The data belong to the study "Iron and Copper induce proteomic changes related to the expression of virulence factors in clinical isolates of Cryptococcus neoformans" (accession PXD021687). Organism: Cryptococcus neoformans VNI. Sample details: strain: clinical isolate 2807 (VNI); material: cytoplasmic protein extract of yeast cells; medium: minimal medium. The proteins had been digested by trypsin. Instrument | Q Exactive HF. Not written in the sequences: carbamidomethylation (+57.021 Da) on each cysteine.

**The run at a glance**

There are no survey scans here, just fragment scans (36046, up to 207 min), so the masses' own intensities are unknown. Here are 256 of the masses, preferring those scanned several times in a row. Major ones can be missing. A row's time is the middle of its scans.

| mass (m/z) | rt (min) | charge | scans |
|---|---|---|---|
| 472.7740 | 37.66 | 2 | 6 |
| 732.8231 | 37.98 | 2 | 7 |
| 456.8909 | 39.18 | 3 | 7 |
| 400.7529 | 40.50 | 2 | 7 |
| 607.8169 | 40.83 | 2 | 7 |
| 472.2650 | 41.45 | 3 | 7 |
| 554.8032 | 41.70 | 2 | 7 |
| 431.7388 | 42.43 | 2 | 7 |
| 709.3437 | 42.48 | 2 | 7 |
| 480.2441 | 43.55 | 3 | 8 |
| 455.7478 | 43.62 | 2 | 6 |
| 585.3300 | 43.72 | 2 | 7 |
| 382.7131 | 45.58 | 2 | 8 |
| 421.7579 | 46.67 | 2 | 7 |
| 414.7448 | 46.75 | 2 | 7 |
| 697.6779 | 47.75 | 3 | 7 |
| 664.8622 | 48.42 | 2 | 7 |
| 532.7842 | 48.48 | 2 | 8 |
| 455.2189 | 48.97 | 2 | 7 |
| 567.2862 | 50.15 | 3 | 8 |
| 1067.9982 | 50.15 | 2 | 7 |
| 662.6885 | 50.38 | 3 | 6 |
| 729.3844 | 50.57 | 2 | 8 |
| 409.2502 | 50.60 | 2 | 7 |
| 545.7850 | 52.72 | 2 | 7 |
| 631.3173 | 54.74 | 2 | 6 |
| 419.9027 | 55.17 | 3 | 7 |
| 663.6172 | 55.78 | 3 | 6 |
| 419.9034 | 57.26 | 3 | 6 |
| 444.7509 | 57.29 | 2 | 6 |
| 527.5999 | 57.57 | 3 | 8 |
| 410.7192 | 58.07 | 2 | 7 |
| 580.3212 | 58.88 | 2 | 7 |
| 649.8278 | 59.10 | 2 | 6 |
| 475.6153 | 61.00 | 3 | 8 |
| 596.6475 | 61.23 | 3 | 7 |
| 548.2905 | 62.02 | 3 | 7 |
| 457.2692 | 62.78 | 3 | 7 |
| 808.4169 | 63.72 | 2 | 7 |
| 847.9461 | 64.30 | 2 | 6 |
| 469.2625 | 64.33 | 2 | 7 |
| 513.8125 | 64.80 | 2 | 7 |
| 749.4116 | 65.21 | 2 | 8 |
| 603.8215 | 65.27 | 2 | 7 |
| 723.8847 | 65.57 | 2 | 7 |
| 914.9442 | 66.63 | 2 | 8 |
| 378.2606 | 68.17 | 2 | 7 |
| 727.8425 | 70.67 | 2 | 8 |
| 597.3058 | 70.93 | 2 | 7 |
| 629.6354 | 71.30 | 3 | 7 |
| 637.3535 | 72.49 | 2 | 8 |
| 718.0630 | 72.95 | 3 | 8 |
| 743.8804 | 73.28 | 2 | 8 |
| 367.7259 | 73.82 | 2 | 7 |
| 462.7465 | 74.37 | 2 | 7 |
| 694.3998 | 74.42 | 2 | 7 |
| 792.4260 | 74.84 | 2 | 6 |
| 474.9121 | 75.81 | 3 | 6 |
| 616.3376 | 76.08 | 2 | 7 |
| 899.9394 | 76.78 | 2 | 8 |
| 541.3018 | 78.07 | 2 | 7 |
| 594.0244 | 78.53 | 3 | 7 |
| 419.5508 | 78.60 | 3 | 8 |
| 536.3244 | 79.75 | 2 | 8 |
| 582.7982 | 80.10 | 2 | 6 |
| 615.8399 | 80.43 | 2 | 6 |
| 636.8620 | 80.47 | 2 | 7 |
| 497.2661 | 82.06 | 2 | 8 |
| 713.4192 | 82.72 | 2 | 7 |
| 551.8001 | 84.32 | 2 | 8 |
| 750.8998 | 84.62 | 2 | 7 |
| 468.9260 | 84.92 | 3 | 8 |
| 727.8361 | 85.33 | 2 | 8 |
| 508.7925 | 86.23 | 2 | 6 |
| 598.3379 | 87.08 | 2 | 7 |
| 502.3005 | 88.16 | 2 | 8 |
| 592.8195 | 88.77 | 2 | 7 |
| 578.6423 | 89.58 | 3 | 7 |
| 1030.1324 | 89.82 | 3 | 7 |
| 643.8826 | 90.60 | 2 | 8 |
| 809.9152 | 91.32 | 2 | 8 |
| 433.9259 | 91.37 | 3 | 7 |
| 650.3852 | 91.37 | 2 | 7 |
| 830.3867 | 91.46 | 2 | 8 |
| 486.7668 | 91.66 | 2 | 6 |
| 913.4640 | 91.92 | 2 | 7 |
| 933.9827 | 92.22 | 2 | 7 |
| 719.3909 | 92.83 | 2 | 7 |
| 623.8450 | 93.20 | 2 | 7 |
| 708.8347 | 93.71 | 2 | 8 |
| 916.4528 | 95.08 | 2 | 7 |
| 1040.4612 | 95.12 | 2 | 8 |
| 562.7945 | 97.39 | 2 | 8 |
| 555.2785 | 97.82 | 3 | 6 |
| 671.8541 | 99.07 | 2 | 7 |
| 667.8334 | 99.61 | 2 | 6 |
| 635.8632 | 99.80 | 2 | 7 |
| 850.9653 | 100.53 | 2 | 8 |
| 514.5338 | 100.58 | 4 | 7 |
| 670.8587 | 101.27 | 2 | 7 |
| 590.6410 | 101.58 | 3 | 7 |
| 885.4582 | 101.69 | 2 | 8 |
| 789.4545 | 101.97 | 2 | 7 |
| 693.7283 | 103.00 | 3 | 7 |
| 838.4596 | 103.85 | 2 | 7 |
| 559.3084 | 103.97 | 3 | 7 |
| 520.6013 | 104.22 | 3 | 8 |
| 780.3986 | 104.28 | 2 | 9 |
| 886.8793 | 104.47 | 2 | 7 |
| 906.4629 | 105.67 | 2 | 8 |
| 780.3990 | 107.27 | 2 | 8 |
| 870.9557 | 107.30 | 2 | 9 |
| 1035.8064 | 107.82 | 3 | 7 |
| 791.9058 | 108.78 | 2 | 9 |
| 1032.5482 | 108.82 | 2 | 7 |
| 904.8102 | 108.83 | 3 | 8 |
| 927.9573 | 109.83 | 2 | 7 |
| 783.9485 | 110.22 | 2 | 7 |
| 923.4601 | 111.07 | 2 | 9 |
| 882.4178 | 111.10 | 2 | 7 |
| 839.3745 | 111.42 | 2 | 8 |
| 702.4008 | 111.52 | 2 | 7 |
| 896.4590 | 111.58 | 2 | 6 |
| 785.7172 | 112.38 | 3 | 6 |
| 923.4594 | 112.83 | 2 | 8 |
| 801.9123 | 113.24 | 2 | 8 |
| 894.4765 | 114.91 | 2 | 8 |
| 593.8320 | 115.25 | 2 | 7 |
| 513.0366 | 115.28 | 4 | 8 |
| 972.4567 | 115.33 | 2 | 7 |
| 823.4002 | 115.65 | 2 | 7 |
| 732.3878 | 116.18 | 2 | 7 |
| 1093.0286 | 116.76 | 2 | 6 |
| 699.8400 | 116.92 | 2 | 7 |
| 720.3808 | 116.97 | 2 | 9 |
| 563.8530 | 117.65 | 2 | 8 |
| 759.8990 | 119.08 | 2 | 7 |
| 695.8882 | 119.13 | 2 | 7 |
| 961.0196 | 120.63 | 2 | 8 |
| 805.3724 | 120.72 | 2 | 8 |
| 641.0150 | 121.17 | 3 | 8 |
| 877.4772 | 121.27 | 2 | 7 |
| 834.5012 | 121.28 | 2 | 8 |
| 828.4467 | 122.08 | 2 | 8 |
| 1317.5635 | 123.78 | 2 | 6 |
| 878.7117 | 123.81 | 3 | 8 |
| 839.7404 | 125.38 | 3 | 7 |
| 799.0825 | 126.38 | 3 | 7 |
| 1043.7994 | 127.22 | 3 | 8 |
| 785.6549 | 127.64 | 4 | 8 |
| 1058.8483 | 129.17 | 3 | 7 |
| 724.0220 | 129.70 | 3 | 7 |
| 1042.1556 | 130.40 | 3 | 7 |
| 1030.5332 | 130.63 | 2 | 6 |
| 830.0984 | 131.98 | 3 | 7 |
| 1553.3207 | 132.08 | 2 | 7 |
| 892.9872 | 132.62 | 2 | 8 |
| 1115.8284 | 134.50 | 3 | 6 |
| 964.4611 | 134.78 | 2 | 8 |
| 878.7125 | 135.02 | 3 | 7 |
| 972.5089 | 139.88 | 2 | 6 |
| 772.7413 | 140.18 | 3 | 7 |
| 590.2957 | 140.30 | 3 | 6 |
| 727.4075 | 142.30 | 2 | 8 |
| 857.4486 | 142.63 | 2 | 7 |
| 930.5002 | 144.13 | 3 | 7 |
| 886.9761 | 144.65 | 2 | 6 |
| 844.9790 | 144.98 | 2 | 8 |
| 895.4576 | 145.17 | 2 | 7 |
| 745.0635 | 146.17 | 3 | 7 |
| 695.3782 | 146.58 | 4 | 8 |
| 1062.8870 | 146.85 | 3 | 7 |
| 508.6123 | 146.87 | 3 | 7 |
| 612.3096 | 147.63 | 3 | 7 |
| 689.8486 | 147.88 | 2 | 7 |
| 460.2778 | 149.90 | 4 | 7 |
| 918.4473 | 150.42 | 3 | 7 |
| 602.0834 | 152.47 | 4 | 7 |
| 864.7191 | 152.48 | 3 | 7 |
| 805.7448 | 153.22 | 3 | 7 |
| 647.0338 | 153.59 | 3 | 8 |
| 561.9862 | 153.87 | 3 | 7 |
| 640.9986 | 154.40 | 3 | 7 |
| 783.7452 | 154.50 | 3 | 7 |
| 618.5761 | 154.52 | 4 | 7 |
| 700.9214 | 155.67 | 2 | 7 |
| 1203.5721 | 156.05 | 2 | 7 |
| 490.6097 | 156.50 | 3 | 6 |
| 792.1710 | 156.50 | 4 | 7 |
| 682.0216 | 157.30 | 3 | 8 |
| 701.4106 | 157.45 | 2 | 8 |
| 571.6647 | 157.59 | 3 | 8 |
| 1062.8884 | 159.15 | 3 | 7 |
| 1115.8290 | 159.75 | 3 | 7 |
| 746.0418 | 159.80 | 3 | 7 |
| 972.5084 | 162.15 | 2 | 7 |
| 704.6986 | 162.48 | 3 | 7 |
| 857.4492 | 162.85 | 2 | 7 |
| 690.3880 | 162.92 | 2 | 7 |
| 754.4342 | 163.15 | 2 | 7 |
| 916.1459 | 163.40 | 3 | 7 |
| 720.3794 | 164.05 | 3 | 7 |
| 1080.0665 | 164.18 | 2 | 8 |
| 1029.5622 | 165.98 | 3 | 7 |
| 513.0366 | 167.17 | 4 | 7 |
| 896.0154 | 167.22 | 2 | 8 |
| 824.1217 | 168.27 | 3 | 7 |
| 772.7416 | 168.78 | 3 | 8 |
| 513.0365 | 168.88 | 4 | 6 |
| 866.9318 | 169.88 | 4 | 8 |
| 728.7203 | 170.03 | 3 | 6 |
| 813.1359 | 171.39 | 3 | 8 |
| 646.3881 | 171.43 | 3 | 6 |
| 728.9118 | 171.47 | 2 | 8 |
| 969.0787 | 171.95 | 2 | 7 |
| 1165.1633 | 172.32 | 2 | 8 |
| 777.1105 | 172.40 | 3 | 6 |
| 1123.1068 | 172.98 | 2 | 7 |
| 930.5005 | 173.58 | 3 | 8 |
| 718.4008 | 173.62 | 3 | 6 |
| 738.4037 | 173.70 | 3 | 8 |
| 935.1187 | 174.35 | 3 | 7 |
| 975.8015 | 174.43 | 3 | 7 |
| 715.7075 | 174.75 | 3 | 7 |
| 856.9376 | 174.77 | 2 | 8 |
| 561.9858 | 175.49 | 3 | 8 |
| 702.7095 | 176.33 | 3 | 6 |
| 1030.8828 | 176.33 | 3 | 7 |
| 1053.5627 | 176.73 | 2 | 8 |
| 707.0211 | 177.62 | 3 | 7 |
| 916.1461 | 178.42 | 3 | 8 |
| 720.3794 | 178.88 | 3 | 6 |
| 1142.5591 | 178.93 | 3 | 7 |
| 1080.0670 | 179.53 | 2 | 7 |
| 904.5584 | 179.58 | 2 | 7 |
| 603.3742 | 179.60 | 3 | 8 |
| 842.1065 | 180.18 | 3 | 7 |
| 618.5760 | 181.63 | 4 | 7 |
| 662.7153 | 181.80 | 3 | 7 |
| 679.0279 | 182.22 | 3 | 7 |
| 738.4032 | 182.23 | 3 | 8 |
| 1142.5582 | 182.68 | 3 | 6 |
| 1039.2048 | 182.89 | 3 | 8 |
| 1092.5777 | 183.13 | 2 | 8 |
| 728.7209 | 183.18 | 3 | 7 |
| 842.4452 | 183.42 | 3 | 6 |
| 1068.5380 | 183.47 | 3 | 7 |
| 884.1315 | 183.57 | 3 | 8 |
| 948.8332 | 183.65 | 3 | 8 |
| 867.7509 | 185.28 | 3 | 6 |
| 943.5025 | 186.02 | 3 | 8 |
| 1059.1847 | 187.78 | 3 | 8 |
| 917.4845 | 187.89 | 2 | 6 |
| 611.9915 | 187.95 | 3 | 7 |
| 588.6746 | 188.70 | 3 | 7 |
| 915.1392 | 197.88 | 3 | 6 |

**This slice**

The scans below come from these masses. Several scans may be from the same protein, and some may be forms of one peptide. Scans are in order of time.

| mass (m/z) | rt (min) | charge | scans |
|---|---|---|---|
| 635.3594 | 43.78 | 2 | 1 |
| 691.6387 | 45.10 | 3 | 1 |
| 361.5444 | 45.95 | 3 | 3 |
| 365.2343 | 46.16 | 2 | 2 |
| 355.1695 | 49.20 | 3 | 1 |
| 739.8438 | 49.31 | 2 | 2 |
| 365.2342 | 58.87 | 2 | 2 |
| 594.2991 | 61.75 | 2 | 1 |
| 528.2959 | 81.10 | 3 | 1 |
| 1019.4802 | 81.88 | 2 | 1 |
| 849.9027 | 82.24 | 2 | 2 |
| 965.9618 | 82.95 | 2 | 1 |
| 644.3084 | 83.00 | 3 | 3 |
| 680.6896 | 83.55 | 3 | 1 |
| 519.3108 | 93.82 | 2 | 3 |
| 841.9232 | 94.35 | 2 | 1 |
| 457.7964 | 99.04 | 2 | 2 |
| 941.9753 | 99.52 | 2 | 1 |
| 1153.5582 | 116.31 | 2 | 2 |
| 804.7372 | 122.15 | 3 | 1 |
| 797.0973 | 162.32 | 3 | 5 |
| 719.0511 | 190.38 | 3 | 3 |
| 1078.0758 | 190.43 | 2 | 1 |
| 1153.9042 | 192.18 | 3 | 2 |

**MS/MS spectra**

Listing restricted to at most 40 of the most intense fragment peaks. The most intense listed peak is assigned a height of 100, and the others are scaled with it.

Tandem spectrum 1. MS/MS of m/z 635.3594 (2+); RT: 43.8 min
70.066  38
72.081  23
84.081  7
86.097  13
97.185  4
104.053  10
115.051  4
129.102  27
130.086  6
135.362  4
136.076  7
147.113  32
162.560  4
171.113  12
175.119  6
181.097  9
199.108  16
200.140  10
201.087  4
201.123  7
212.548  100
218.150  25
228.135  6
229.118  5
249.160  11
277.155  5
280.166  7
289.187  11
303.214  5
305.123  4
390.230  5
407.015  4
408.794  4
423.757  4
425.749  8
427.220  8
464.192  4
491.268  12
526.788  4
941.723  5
Match: unassigned

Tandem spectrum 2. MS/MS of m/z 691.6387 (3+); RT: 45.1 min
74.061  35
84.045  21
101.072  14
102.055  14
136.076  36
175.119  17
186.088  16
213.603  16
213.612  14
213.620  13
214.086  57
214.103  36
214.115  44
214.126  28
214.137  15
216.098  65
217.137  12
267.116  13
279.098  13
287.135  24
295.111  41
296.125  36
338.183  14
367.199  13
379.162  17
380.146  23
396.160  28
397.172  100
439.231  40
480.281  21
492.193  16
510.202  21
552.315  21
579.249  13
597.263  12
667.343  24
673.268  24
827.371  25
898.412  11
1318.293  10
Match: TAHGETYETGQACDLTYR
Confidence in the match: good
Other possibilities: nothing close
Source protein: Inactive metallocarboxypeptidase ECM14 (CNAG_02282, J9VV13)
Identified fragments: 74.061 a1, 84.045 imm E-H2O, 101.072 imm Q, 102.055 imm E, 136.076 imm Y, 175.119 y1, 287.135 TGQ internal, 338.183 y2, 439.231 y3, 552.315 y4, 579.249 b6-H2O, 597.263 b6, 667.343 y5, 827.371 y6, 898.412 y7

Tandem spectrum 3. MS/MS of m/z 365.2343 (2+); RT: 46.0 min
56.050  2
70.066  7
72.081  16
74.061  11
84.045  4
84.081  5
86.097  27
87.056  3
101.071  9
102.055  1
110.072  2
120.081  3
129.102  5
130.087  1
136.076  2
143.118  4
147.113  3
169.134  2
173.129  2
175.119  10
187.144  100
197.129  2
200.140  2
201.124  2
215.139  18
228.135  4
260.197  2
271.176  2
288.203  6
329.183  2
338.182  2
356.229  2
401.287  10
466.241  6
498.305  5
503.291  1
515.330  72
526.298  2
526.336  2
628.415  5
Match: GLGTLLR
Confidence in the match: good
Other possibilities: nothing close
Source protein: Membrane protein (CNAG_00309, J9VEK1)
Identified fragments: 74.061 imm T, 86.097 imm L/I, 143.118 a2, 175.119 y1, 200.140 a3, 228.135 b3, 271.176 y2-NH3, 288.203 y2, 329.183 b4, 356.229 parent-H2O++, 401.287 y3

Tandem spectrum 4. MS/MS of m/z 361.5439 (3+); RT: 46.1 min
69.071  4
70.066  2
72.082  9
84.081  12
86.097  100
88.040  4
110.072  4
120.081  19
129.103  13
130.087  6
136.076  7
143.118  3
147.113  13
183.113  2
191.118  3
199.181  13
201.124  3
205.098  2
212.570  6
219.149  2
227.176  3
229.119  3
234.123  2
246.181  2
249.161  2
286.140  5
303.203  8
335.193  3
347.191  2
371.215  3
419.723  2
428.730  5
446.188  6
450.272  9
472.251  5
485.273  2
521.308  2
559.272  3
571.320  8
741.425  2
Match: no reliable match

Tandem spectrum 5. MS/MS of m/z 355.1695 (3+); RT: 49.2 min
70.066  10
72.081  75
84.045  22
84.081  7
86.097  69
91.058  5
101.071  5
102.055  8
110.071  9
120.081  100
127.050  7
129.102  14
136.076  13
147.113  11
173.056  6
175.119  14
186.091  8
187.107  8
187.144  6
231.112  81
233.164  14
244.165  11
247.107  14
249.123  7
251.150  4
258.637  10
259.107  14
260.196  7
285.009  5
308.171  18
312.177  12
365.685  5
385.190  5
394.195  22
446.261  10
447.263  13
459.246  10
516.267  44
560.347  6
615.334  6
Match: EFGDVGFHR
Confidence in the match: firm
Other possibilities: nothing close
Source protein: Membrane protein (CNAG_00309, J9VEK1)
Identified fragments: 72.081 imm V, 84.045 imm E-H2O, 102.055 a1, 110.071 imm H, 120.081 imm F, 173.056 GD internal, 175.119 y1, 249.123 a2, 258.637 y4++, 259.107 b2-H2O, 308.171 y5++, 312.177 y2, 365.685 y6++, 385.190 y7-H2O++, 394.195 y7++, 459.246 y3, 516.267 y4, 615.334 y5

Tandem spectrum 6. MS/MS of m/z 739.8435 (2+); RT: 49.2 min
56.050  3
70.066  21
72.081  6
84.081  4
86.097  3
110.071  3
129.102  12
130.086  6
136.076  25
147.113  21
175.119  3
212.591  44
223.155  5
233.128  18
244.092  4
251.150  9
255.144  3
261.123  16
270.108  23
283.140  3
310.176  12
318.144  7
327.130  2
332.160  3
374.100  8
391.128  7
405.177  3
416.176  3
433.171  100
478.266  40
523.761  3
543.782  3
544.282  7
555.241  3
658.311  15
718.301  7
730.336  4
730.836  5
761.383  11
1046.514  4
Match: YPGDPSTPGEPAYK
Confidence in the match: firm
Other possibilities: nothing close
Source protein: Membrane protein (CNAG_00309, J9VEK1)
Identified fragments: 70.066 imm P, 84.081 imm K-NH3, 129.102 y1-H2O, 130.086 y1-NH3, 136.076 imm Y, 147.113 y1, 233.128 a2, 261.123 b2, 270.108 PGD internal, 310.176 y2, 318.144 b3, 332.160 PAY internal, 405.177 a4, 433.171 b4, 478.266 y4, 523.761 y10++, 555.241 PGDPST internal, 658.311 y13++, 718.301 b7, 730.836 parent-H2O++, 761.383 y7, 1046.514 y10

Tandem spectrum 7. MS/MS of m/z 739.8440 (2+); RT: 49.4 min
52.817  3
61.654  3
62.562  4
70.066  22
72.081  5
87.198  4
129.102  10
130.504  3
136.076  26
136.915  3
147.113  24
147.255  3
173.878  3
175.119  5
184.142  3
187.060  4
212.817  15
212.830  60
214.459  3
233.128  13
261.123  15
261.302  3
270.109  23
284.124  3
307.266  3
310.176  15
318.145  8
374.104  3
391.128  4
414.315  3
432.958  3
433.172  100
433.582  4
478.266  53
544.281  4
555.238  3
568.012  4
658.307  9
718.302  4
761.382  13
The same precursor as scan 6 and at about the same time. The peaks in common include that scan's b3, b4, b7, y1, y2, y4, y7 and y13++.
Match: YPGDPSTPGEPAYK
Confidence in the match: firm
Other possibilities: nothing close
Source protein: Membrane protein (CNAG_00309, J9VEK1)
Identified fragments: 70.066 imm P, 129.102 y1-H2O, 136.076 imm Y, 147.113 y1, 233.128 a2, 261.123 b2, 270.109 PGD internal, 284.124 PGE internal, 310.176 y2, 318.145 b3, 433.172 b4, 478.266 y4, 555.238 PGDPST internal, 658.307 y13++, 718.302 b7, 761.382 y7

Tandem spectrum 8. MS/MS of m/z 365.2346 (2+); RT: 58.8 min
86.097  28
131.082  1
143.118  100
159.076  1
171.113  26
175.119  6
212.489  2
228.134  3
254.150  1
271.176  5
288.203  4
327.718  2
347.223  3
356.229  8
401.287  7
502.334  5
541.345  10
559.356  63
Same precursor as scan 3, but 13 min later. The peaks in common include that scan's b3, y1, y2 and y3.
Match: GLGTLLR
Confidence in the match: firm
Other possibilities: nothing close
Source protein: Membrane protein (CNAG_00309, J9VEK1)
Identified fragments: 86.097 imm L/I, 131.082 GT-CO internal, 143.118 a2, 159.076 GT internal, 171.113 b2, 175.119 y1, 228.134 b3, 271.176 y2-NH3, 288.203 y2, 327.718 y6-H2O++, 356.229 parent-H2O++, 401.287 y3, 502.334 y4, 541.345 y5-H2O, 559.356 y5

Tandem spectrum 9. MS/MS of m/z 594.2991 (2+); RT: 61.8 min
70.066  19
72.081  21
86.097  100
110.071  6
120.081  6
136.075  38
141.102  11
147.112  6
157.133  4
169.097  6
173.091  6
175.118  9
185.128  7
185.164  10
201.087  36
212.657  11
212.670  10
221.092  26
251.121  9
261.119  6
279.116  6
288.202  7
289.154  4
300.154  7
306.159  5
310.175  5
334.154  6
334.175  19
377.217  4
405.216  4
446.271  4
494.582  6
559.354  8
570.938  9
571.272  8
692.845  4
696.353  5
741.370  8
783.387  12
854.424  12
Match: YGIASSDLAYK
Confidence in the match: firm
Other possibilities: nothing close
Source protein: Membrane protein (CNAG_00309, J9VEK1)
Identified fragments: 86.097 imm L/I, 136.075 imm Y, 147.112 y1, 157.133 IA-CO internal, 185.128 IA internal, 221.092 b2, 300.154 DLA internal, 310.175 y2, 334.175 b3, 377.217 a4, 405.216 b4, 696.353 y6, 783.387 y7, 854.424 y8

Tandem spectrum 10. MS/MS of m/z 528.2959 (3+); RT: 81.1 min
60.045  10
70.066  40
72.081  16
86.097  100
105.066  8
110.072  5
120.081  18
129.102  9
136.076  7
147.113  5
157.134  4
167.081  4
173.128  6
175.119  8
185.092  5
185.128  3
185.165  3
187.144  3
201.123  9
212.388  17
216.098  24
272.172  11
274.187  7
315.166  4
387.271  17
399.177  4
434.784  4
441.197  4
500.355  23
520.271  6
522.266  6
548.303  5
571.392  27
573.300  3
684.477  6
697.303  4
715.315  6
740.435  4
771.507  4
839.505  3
Match: NFHASASPSLALLVR
Confidence in the match: firm
Other possibilities: nothing close
Source protein: Membrane protein (CNAG_00309, J9VEK1)
Identified fragments: 60.045 imm S, 70.066 imm P, 72.081 imm V, 86.097 imm L/I, 110.072 imm H, 120.081 imm F, 157.134 LA-CO internal, 167.081 SP-H2O internal, 173.128 SL-CO internal, 175.119 y1, 185.092 SP internal, 185.128 LA internal, 201.123 SL internal, 274.187 y2, 387.271 y3, 399.177 b3, 434.784 y8++, 441.197 b9-H2O++, 500.355 y4, 571.392 y5, 684.477 y6, 697.303 b7-H2O, 715.315 b7, 771.507 y7

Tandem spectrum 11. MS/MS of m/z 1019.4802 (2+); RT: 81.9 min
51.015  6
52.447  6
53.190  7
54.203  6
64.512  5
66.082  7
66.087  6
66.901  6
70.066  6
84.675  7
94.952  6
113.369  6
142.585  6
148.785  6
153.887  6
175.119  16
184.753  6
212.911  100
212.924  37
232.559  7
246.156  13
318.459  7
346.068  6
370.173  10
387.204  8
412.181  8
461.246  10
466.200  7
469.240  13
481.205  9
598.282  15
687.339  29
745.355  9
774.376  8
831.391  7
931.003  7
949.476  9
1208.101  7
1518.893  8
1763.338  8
Match: VSGPQEFIYDAGSPESQAR
Confidence in the match: firm
Other possibilities: nothing close
Source protein: Membrane protein (CNAG_00309, J9VEK1)
Identified fragments: 70.066 imm P, 175.119 y1, 246.156 y2, 370.173 SGPQ internal, 412.181 GPQE internal, 461.246 y4, 469.240 b5, 598.282 b6, 687.339 y6, 745.355 b7, 774.376 y7, 831.391 y8

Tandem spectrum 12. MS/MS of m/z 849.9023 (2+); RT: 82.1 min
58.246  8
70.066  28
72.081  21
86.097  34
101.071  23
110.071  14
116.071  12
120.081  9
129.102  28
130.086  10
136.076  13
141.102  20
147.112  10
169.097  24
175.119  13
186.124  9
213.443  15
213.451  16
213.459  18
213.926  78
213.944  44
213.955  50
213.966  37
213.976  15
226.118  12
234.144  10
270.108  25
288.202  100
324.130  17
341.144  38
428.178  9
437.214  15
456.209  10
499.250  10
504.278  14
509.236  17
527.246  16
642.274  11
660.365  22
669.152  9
Match: APGDSVDYAYGVTDIR
Confidence in the match: firm
Other possibilities: nothing close
Source protein: Inactive metallocarboxypeptidase ECM14 (CNAG_02282, J9VV13)
Identified fragments: 70.066 imm P, 72.081 imm V, 86.097 imm L/I, 136.076 imm Y, 141.102 a2, 169.097 b2, 175.119 y1, 226.118 b3, 270.108 PGD internal, 288.202 y2, 341.144 b4, 428.178 b5, 456.209 PGDSV internal, 499.250 a6, 504.278 y4, 509.236 b6-H2O, 527.246 b6, 642.274 b7, 660.365 y6

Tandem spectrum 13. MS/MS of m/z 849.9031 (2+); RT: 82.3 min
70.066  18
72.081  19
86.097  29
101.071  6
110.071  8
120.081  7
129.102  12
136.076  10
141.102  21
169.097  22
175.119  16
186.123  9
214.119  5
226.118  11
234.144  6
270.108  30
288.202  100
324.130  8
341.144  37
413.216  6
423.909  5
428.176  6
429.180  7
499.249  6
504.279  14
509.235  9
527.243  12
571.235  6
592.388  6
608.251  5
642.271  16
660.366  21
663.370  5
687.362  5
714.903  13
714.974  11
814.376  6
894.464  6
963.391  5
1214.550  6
Same precursor as scan 12 and at about the same time. The peaks in common include scan 12's b4, b5, b6, b7, y1, y2, y4 and y6.
Match: APGDSVDYAYGVTDIR
Confidence in the match: firm
Other possibilities: nothing close
Source protein: Inactive metallocarboxypeptidase ECM14 (CNAG_02282, J9VV13)
Identified fragments: 70.066 imm P, 72.081 imm V, 86.097 imm L/I, 136.076 imm Y, 141.102 a2, 169.097 b2, 175.119 y1, 226.118 b3, 270.108 PGD internal, 288.202 y2, 341.144 b4, 428.176 b5, 499.249 a6, 504.279 y4, 509.235 b6-H2O, 527.243 b6, 571.235 PGDSVD internal, 642.271 b7, 660.366 y6, 814.376 y15++, 894.464 y8

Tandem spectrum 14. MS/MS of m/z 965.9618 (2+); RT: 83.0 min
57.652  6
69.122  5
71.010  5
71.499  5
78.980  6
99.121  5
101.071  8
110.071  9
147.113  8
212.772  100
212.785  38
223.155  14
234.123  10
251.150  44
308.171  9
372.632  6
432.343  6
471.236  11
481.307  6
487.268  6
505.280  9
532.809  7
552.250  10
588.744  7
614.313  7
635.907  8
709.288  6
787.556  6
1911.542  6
Match: LHGYGTNVEGPWDQVMK
Confidence in the match: good
Other possibilities: nothing close
Source protein: Thiamine-binding protein domain-containing protein (CNAG_06669, J9VTN7)
Identified fragments: 101.071 imm Q, 110.071 imm H, 147.113 y1, 223.155 a2, 251.150 b2, 308.171 b3, 471.236 b4, 487.268 y4-H2O, 505.280 y4

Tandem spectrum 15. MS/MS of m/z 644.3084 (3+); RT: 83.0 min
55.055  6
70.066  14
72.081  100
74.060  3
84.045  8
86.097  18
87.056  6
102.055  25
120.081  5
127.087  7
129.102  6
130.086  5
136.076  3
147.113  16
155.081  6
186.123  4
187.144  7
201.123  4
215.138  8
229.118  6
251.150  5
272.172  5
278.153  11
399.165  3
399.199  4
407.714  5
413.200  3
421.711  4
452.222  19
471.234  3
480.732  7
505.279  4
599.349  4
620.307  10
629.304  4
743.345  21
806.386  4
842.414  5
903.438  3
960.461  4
The same neutral mass as scan 14, at another charge and at about the same time. Recurring here: that scan's b2, b4, y1 and y4.
Match: LHGYGTNVEGPWDQVMK
Confidence in the match: firm
Other possibilities: nothing close
Source protein: Thiamine-binding protein domain-containing protein (CNAG_06669, J9VTN7)
Identified fragments: 70.066 imm P, 72.081 imm V, 74.060 y1++, 84.045 imm E-H2O, 86.097 imm L/I, 87.056 imm N, 102.055 imm E, 127.087 GP-CO internal, 129.102 y1-H2O, 130.086 y1-NH3, 136.076 imm Y, 147.113 y1, 155.081 GP internal, 201.123 VE-CO internal, 229.118 VE internal, 251.150 b2, 278.153 y2, 399.165 PWD internal, 413.200 b8-NH3++, 421.711 b8++, 452.222 y7++, 471.234 b4, 480.732 y8++, 505.279 y4, 620.307 y5, 629.304 b6, 743.345 b7, 806.386 y6, 842.414 b8, 903.438 y7, 960.461 y8

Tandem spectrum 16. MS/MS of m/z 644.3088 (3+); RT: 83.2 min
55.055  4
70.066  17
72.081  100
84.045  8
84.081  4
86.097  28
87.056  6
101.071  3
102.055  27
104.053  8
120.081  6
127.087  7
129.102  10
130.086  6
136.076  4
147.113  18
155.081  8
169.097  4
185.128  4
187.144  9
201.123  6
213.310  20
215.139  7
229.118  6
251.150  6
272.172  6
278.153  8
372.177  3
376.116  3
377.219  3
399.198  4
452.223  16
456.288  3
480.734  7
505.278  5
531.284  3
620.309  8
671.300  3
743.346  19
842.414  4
The same precursor as scan 15 and at about the same time. Recurring here: scan 15's b7, b8, y1, y2, y4, y5, y7++ and y8++.
Match: LHGYGTNVEGPWDQVMK
Confidence in the match: firm
Other possibilities: nothing close
Source protein: Thiamine-binding protein domain-containing protein (CNAG_06669, J9VTN7)
Identified fragments: 70.066 imm P, 72.081 imm V, 84.045 imm E-H2O, 84.081 imm K-NH3, 86.097 imm L/I, 87.056 imm N, 101.071 imm Q, 102.055 imm E, 104.053 imm M, 127.087 GP-CO internal, 129.102 y1-H2O, 130.086 y1-NH3, 136.076 imm Y, 147.113 y1, 155.081 GP internal, 201.123 VE-CO internal, 229.118 VE internal, 251.150 b2, 278.153 y2, 372.177 b7++, 377.219 y3, 452.223 y7++, 480.734 y8++, 505.278 y4, 620.309 y5, 743.346 b7, 842.414 b8

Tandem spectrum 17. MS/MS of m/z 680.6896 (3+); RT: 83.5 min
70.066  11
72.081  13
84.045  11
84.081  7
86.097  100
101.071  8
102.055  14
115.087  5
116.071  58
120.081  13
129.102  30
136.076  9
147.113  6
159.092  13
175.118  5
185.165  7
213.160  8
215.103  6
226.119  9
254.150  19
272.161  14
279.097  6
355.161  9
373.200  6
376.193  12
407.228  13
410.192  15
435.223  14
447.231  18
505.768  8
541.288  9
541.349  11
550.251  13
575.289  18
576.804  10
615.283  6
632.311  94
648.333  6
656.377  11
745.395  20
Match: no peptide assigned

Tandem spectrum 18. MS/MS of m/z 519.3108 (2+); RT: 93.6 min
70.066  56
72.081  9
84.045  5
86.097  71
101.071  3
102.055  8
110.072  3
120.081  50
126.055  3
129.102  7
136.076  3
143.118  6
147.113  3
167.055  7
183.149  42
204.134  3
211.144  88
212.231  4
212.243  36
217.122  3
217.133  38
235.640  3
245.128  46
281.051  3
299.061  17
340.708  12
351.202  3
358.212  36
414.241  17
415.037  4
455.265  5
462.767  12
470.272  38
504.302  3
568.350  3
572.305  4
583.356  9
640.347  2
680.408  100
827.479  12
Match: LPFPLPTPR
Confidence in the match: firm
Other possibilities: nothing close
Source protein: Membrane protein (CNAG_00309, J9VEK1)
Identified fragments: 70.066 imm P, 86.097 imm L/I, 120.081 imm F, 183.149 a2, 211.144 b2, 217.133 PF-CO internal, 235.640 y4++, 245.128 PF internal, 340.708 y6++, 358.212 b3, 414.241 y7++, 455.265 b4, 462.767 y8++, 470.272 y4, 568.350 b5, 583.356 y5, 680.408 y6, 827.479 y7

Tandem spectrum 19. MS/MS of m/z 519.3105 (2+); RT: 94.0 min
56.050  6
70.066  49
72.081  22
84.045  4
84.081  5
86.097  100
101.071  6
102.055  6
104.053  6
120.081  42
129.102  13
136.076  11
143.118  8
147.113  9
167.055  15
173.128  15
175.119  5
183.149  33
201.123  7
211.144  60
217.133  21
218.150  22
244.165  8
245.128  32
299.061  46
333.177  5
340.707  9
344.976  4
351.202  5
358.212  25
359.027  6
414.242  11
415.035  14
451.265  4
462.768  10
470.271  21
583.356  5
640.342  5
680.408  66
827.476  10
Same precursor as scan 18 and at about the same time. Recurring here: that scan's b3, y4, y5, y6, y6++, y7, y7++ and y8++.
Match: LPFPLPTPR
Confidence in the match: firm
Other possibilities: nothing close
Source protein: Membrane protein (CNAG_00309, J9VEK1)
Identified fragments: 70.066 imm P, 86.097 imm L/I, 120.081 imm F, 175.119 y1, 183.149 a2, 211.144 b2, 217.133 PF-CO internal, 245.128 PF internal, 340.707 y6++, 358.212 b3, 414.242 y7++, 462.768 y8++, 470.271 y4, 583.356 y5, 680.408 y6, 827.476 y7

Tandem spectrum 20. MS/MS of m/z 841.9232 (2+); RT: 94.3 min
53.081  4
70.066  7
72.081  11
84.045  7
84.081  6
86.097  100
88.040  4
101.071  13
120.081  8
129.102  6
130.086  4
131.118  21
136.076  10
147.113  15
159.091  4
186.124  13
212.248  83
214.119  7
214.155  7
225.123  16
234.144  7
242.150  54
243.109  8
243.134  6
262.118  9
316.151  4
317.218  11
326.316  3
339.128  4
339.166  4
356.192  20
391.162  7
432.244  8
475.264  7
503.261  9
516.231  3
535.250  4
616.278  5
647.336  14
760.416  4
Match: LQNFESGFLSQDGLK
Confidence in the match: firm
Other possibilities: nothing close
Source protein: Membrane protein (CNAG_00309, J9VEK1)
Identified fragments: 84.045 imm E-H2O, 84.081 imm K-NH3, 86.097 imm L/I, 88.040 imm D, 101.071 imm Q, 120.081 imm F, 129.102 y1-H2O, 130.086 y1-NH3, 147.113 y1, 214.155 a2, 225.123 b2-NH3, 242.150 b2, 243.109 QN internal, 262.118 NF internal, 317.218 y3, 339.166 b3-NH3, 356.192 b3, 391.162 NFE internal, 432.244 y4, 475.264 a4, 503.261 b4, 647.336 y6, 760.416 y7

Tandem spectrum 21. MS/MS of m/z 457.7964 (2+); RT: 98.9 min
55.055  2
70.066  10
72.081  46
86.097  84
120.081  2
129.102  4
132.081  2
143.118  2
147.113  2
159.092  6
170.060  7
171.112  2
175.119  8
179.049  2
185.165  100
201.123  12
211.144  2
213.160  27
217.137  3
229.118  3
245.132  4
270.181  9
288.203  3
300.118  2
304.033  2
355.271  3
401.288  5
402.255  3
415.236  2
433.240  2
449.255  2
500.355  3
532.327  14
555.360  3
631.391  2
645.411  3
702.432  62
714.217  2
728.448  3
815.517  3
Match: VIGLMLLR
Confidence in the match: firm
Other possibilities: nothing close
Source protein: Membrane protein (CNAG_00309, J9VEK1)
Identified fragments: 72.081 imm V, 86.097 imm L/I, 143.118 IG-CO internal, 171.112 IG internal, 175.119 y1, 185.165 a2, 213.160 b2, 217.137 LM-CO internal, 245.132 LM internal, 270.181 b3, 288.203 y2, 401.288 y3, 415.236 IGLM internal, 532.327 y4, 645.411 y5, 702.432 y6, 815.517 y7

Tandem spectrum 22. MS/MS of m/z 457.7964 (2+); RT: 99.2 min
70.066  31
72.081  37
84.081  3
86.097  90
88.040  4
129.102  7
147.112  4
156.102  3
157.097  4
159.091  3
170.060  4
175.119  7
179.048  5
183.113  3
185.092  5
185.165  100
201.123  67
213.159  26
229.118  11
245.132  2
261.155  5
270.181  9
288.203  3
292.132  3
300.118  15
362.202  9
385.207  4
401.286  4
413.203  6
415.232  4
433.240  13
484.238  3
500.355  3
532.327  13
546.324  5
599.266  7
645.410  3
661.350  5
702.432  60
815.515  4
The same precursor as scan 21 and at about the same time. The peaks in common include that scan's b3, y1, y2, y3, y4, y5, y6 and y7.
Match: VIGLMLLR
Confidence in the match: firm
Other possibilities: nothing close
Source protein: Membrane protein (CNAG_00309, J9VEK1)
Identified fragments: 72.081 imm V, 86.097 imm L/I, 175.119 y1, 185.165 a2, 213.159 b2, 245.132 LM internal, 270.181 b3, 288.203 y2, 401.286 y3, 532.327 y4, 645.410 y5, 702.432 y6, 815.515 y7
Apparently also in the isolation window: DIPSDLADLATNK, 3+, precursor 458.24. Ions: 147.112 y1, 229.118 b2, 261.155 y2, 362.202 y3, 413.203 b4, 433.240 y4, 546.324 y5, 661.350 y6

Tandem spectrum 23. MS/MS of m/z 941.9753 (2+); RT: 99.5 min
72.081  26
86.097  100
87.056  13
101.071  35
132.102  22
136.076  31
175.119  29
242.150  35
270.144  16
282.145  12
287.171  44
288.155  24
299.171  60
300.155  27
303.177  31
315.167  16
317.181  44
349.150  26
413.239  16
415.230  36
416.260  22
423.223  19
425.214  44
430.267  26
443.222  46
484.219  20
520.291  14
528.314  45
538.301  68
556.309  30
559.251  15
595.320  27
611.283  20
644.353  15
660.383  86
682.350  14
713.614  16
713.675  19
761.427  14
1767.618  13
Match: GSGIGALGSGSDYTPFLQR
Confidence in the match: good
Other possibilities: nothing close
Source protein: Membrane protein (CNAG_00309, J9VEK1)
Identified fragments: 86.097 imm L/I, 101.071 imm Q, 136.076 imm Y, 175.119 y1, 242.150 LQ internal, 287.171 a4, 299.171 GIGA internal, 303.177 y2, 315.167 b4, 415.230 a6, 416.260 y3, 425.214 b6-H2O, 443.222 b6, 528.314 a7, 538.301 b7-H2O, 556.309 b7, 595.320 b8-H2O, 660.383 y5, 682.350 b9-H2O, 761.427 y6

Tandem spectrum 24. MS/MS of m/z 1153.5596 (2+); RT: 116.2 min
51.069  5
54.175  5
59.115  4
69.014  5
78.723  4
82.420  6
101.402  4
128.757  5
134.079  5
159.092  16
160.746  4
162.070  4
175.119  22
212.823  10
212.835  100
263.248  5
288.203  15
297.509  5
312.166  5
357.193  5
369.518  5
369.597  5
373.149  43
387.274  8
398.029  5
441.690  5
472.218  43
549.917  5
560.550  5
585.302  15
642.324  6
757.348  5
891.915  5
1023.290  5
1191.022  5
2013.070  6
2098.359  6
Match: DAWVLGGSDPNSGTASQFEVIR
Confidence in the match: good
Other possibilities: nothing close
Source protein: Membrane protein (CNAG_00309, J9VEK1)
Identified fragments: 159.092 imm W, 175.119 y1, 288.203 y2, 357.193 AWV internal, 373.149 b3, 387.274 y3, 472.218 b4, 585.302 b5, 642.324 b6

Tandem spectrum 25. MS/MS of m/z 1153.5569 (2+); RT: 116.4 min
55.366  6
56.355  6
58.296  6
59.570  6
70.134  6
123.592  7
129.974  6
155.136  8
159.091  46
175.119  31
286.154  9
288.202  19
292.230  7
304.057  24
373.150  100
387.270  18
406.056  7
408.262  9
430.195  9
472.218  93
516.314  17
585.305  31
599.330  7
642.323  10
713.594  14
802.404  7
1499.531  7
Same precursor as scan 24 and at about the same time. Shared peaks include scan 24's b3, b4, b5, b6, y1, y2 and y3.
Match: DAWVLGGSDPNSGTASQFEVIR
Confidence in the match: good
Other possibilities: nothing close
Source protein: Membrane protein (CNAG_00309, J9VEK1)
Identified fragments: 159.091 imm W, 175.119 y1, 286.154 WV internal, 288.202 y2, 373.150 b3, 387.270 y3, 472.218 b4, 516.314 y4, 585.305 b5, 642.323 b6

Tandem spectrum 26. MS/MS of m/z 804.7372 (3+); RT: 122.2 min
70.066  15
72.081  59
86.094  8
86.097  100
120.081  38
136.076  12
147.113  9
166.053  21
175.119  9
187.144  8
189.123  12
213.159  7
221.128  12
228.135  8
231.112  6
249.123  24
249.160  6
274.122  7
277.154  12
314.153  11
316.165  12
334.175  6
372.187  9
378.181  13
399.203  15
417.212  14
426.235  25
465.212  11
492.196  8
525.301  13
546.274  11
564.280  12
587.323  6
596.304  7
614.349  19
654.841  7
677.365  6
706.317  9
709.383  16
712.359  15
Match: FTFSVIPTINPDGFVYSQSHR
Confidence in the match: tentative
Other possibilities: nothing close
Source protein: Inactive metallocarboxypeptidase ECM14 (CNAG_02282, J9VV13), if the peptide is right
Identified fragments: 70.066 imm P, 72.081 imm V, 86.097 imm L/I, 120.081 imm F, 136.076 imm Y, 175.119 y1, 213.159 VI internal, 221.128 a2, 228.135 IN internal, 231.112 b2-H2O, 249.123 b2, 316.165 FSV-H2O internal, 334.175 FSV internal, 378.181 b3-H2O, 399.203 y3, 426.235 PTIN internal, 465.212 b4-H2O, 564.280 b5-H2O, 677.365 b6-H2O

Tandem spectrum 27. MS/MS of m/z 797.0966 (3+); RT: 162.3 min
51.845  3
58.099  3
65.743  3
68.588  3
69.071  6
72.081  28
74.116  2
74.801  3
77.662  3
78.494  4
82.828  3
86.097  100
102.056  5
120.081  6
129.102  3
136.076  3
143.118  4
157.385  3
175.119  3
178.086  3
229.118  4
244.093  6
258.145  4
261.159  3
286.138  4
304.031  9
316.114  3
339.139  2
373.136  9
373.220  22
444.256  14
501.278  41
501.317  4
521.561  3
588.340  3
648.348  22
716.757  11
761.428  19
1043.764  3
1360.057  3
Match: no confident match

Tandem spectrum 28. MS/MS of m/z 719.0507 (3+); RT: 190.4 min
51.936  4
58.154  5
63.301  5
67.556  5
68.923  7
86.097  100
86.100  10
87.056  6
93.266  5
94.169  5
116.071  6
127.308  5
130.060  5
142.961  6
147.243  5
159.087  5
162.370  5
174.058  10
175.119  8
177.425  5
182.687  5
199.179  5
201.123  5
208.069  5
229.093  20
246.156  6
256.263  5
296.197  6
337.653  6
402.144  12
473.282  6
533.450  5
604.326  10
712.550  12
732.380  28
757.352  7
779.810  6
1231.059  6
Match: [+42.0106]-MNNPAISNLILSLGAMQVAR
Confidence in the match: good
Other possibilities: nothing close
Source protein: Inorganic phosphate transporter pho88 (CNAG_02761, J9VKI7)
Identified fragments: 86.097 imm L/I, 87.056 imm N, 174.058 b1, 175.119 y1, 201.123 IS internal, 229.093 NN internal, 246.156 y2, 402.144 b3, 473.282 y4, 604.326 y5, 732.380 y7

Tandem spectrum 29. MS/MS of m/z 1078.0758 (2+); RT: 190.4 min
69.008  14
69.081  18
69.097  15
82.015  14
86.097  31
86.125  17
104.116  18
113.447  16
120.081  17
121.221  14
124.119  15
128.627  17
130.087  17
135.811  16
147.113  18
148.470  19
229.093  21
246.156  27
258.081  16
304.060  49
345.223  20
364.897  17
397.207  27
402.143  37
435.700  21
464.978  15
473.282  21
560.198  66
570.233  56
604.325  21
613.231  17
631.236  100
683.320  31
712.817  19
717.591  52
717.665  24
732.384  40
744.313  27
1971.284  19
The same neutral mass as scan 28, at another charge and at about the same time. Shared peaks include scan 28's b3, y2, y4, y5 and y7.
Match: [+42.0106]-MNNPAISNLILSLGAMQVAR
Confidence in the match: good
Other possibilities: nothing close
Source protein: Inorganic phosphate transporter pho88 (CNAG_02761, J9VKI7)
Identified fragments: 86.097 imm L/I, 246.156 y2, 345.223 y3, 402.143 b3, 473.282 y4, 570.233 b5, 604.325 y5, 683.320 b6, 732.384 y7

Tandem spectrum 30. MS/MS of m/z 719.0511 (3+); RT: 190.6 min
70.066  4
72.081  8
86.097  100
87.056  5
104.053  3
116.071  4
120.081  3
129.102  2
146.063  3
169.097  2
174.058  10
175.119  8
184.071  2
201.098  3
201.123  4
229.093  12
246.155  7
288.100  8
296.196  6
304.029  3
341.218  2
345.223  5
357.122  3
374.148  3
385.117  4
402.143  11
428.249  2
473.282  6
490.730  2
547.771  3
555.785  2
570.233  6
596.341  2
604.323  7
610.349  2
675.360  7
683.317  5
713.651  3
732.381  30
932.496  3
Same precursor as scan 28 and at about the same time. Shared peaks include scan 28's b1, b3, y1, y2, y4, y5 and y7.
Match: [+42.0106]-MNNPAISNLILSLGAMQVAR
Confidence in the match: firm
Other possibilities: nothing close
Source protein: Inorganic phosphate transporter pho88 (CNAG_02761, J9VKI7)
Identified fragments: 70.066 imm P, 72.081 imm V, 86.097 imm L/I, 87.056 imm N, 104.053 imm M, 146.063 a1, 169.097 PA internal, 174.058 b1, 175.119 y1, 201.098 NN-CO internal, 201.123 IS internal, 229.093 NN internal, 246.155 y2, 288.100 b2, 341.218 NLI internal, 345.223 y3, 374.148 a3, 385.117 b3-NH3, 402.143 b3, 428.249 ISNL internal, 473.282 y4, 570.233 b5, 596.341 PAISNL internal, 604.323 y5, 675.360 y6, 683.317 b6, 732.381 y7, 932.496 y9

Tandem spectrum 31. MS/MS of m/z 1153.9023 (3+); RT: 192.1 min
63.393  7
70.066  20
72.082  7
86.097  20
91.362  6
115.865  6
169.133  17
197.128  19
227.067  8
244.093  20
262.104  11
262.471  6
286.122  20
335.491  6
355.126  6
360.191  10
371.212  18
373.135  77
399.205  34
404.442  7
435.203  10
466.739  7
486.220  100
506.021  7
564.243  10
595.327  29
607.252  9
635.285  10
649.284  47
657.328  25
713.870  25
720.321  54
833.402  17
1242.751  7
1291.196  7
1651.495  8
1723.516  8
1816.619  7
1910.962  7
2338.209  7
Match: [+42.0106]-SDQLYAIADFCLIPMGLPVPSVGPQIAECQK
Confidence in the match: good
Other possibilities: nothing close
Source protein: Thiamine-binding protein domain-containing protein (CNAG_06669, J9VTN7)
Identified fragments: 70.066 imm P, 72.082 imm V, 86.097 imm L/I, 169.133 PV-CO internal, 197.128 PV internal, 227.067 b2-H2O, 244.093 DQ internal, 286.122 PMG internal, 355.126 b3-H2O, 373.135 b3, 399.205 IPMG internal, 435.203 y3, 486.220 b4, 564.243 y4, 595.327 PMGLPV internal, 635.285 y5, 649.284 b5, 657.328 y12++, 720.321 b6, 833.402 b7

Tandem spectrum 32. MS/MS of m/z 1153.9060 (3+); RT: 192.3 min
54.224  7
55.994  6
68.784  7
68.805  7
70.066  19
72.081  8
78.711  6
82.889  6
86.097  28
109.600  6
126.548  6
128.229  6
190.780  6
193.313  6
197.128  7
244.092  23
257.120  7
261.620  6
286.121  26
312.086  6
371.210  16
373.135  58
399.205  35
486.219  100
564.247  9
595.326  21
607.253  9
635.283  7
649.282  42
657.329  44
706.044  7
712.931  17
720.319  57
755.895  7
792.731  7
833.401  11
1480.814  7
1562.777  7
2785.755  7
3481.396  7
The same precursor as scan 31 and at about the same time. Recurring here: scan 31's b3, b4, b5, b6, b7, y4, y5 and y12++.
Match: [+42.0106]-SDQLYAIADFCLIPMGLPVPSVGPQIAECQK
Confidence in the match: good
Other possibilities: nothing close
Source protein: Thiamine-binding protein domain-containing protein (CNAG_06669, J9VTN7)
Identified fragments: 70.066 imm P, 72.081 imm V, 86.097 imm L/I, 197.128 PV internal, 244.092 DQ internal, 286.121 PMG internal, 373.135 b3, 399.205 IPMG internal, 486.219 b4, 564.247 y4, 595.326 PMGLPV internal, 635.283 y5, 649.282 b5, 657.329 y12++, 720.319 b6, 833.401 b7

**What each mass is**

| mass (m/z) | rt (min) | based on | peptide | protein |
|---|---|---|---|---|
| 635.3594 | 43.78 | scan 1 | unlabelled | - |
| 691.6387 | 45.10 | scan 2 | TAHGETYETGQACDLTYR | Inactive metallocarboxypeptidase ECM14 (J9VV13) |
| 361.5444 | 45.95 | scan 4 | unlabelled | - |
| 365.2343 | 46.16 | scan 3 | GLGTLLR | Membrane protein (J9VEK1) |
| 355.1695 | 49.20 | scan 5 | EFGDVGFHR | Membrane protein (J9VEK1) |
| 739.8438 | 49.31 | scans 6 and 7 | YPGDPSTPGEPAYK | Membrane protein (J9VEK1) |
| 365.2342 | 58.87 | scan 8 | GLGTLLR | Membrane protein (J9VEK1) |
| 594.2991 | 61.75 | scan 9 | YGIASSDLAYK | Membrane protein (J9VEK1) |
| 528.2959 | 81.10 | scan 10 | NFHASASPSLALLVR | Membrane protein (J9VEK1) |
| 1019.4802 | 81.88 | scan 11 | VSGPQEFIYDAGSPESQAR | Membrane protein (J9VEK1) |
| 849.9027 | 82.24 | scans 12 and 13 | APGDSVDYAYGVTDIR | Inactive metallocarboxypeptidase ECM14 (J9VV13) |
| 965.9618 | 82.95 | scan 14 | LHGYGTNVEGPWDQVMK | Thiamine-binding protein domain-containing protein (J9VTN7) |
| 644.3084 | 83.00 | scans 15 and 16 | LHGYGTNVEGPWDQVMK | Thiamine-binding protein domain-containing protein (J9VTN7) |
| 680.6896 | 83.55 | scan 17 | unlabelled | - |
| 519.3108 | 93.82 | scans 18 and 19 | LPFPLPTPR | Membrane protein (J9VEK1) |
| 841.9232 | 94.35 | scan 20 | LQNFESGFLSQDGLK | Membrane protein (J9VEK1) |
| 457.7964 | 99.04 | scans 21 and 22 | VIGLMLLR | Membrane protein (J9VEK1) |
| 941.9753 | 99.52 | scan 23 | GSGIGALGSGSDYTPFLQR | Membrane protein (J9VEK1) |
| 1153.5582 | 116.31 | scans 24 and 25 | DAWVLGGSDPNSGTASQFEVIR | Membrane protein (J9VEK1) |
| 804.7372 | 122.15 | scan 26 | FTFSVIPTINPDGFVYSQSHR (uncertain) | Inactive metallocarboxypeptidase ECM14 (J9VV13), if the peptide is right |
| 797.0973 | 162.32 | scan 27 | unlabelled | - |
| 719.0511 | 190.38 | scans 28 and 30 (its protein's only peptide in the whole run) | [+42.0106]-MNNPAISNLILSLGAMQVAR | Inorganic phosphate transporter pho88 (J9VKI7) (rests on one peptide) |
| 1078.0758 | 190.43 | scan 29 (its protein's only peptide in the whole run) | [+42.0106]-MNNPAISNLILSLGAMQVAR | Inorganic phosphate transporter pho88 (J9VKI7) (rests on one peptide) |
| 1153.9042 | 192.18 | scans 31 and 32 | [+42.0106]-SDQLYAIADFCLIPMGLPVPSVGPQIAECQK | Thiamine-binding protein domain-containing protein (J9VTN7) |

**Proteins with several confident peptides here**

- Scans 2, 12 and 13: 2 peptides of Inactive metallocarboxypeptidase ECM14 (CNAG_02282, J9VV13). These scans cover residues 427-460 of its 507 residues. Scan 26 may belong here too.
- Scans 3, 5, 6, 7, 8, 9, 10, 11, 18, 19, 20, 21, 22, 23, 24 and 25: 11 peptides of Membrane protein (CNAG_00309, J9VEK1). These scans cover residues 187-205, 370-383, 483-511, 564-578, 627-656, 678-686, 693-700, 823-831 and 850-864 of its 923 residues.
- Scans 14, 15, 16, 31 and 32: 2 peptides of Thiamine-binding protein domain-containing protein (CNAG_06669, J9VTN7). These scans cover residues 2-32 and 43-59 of its 114 residues.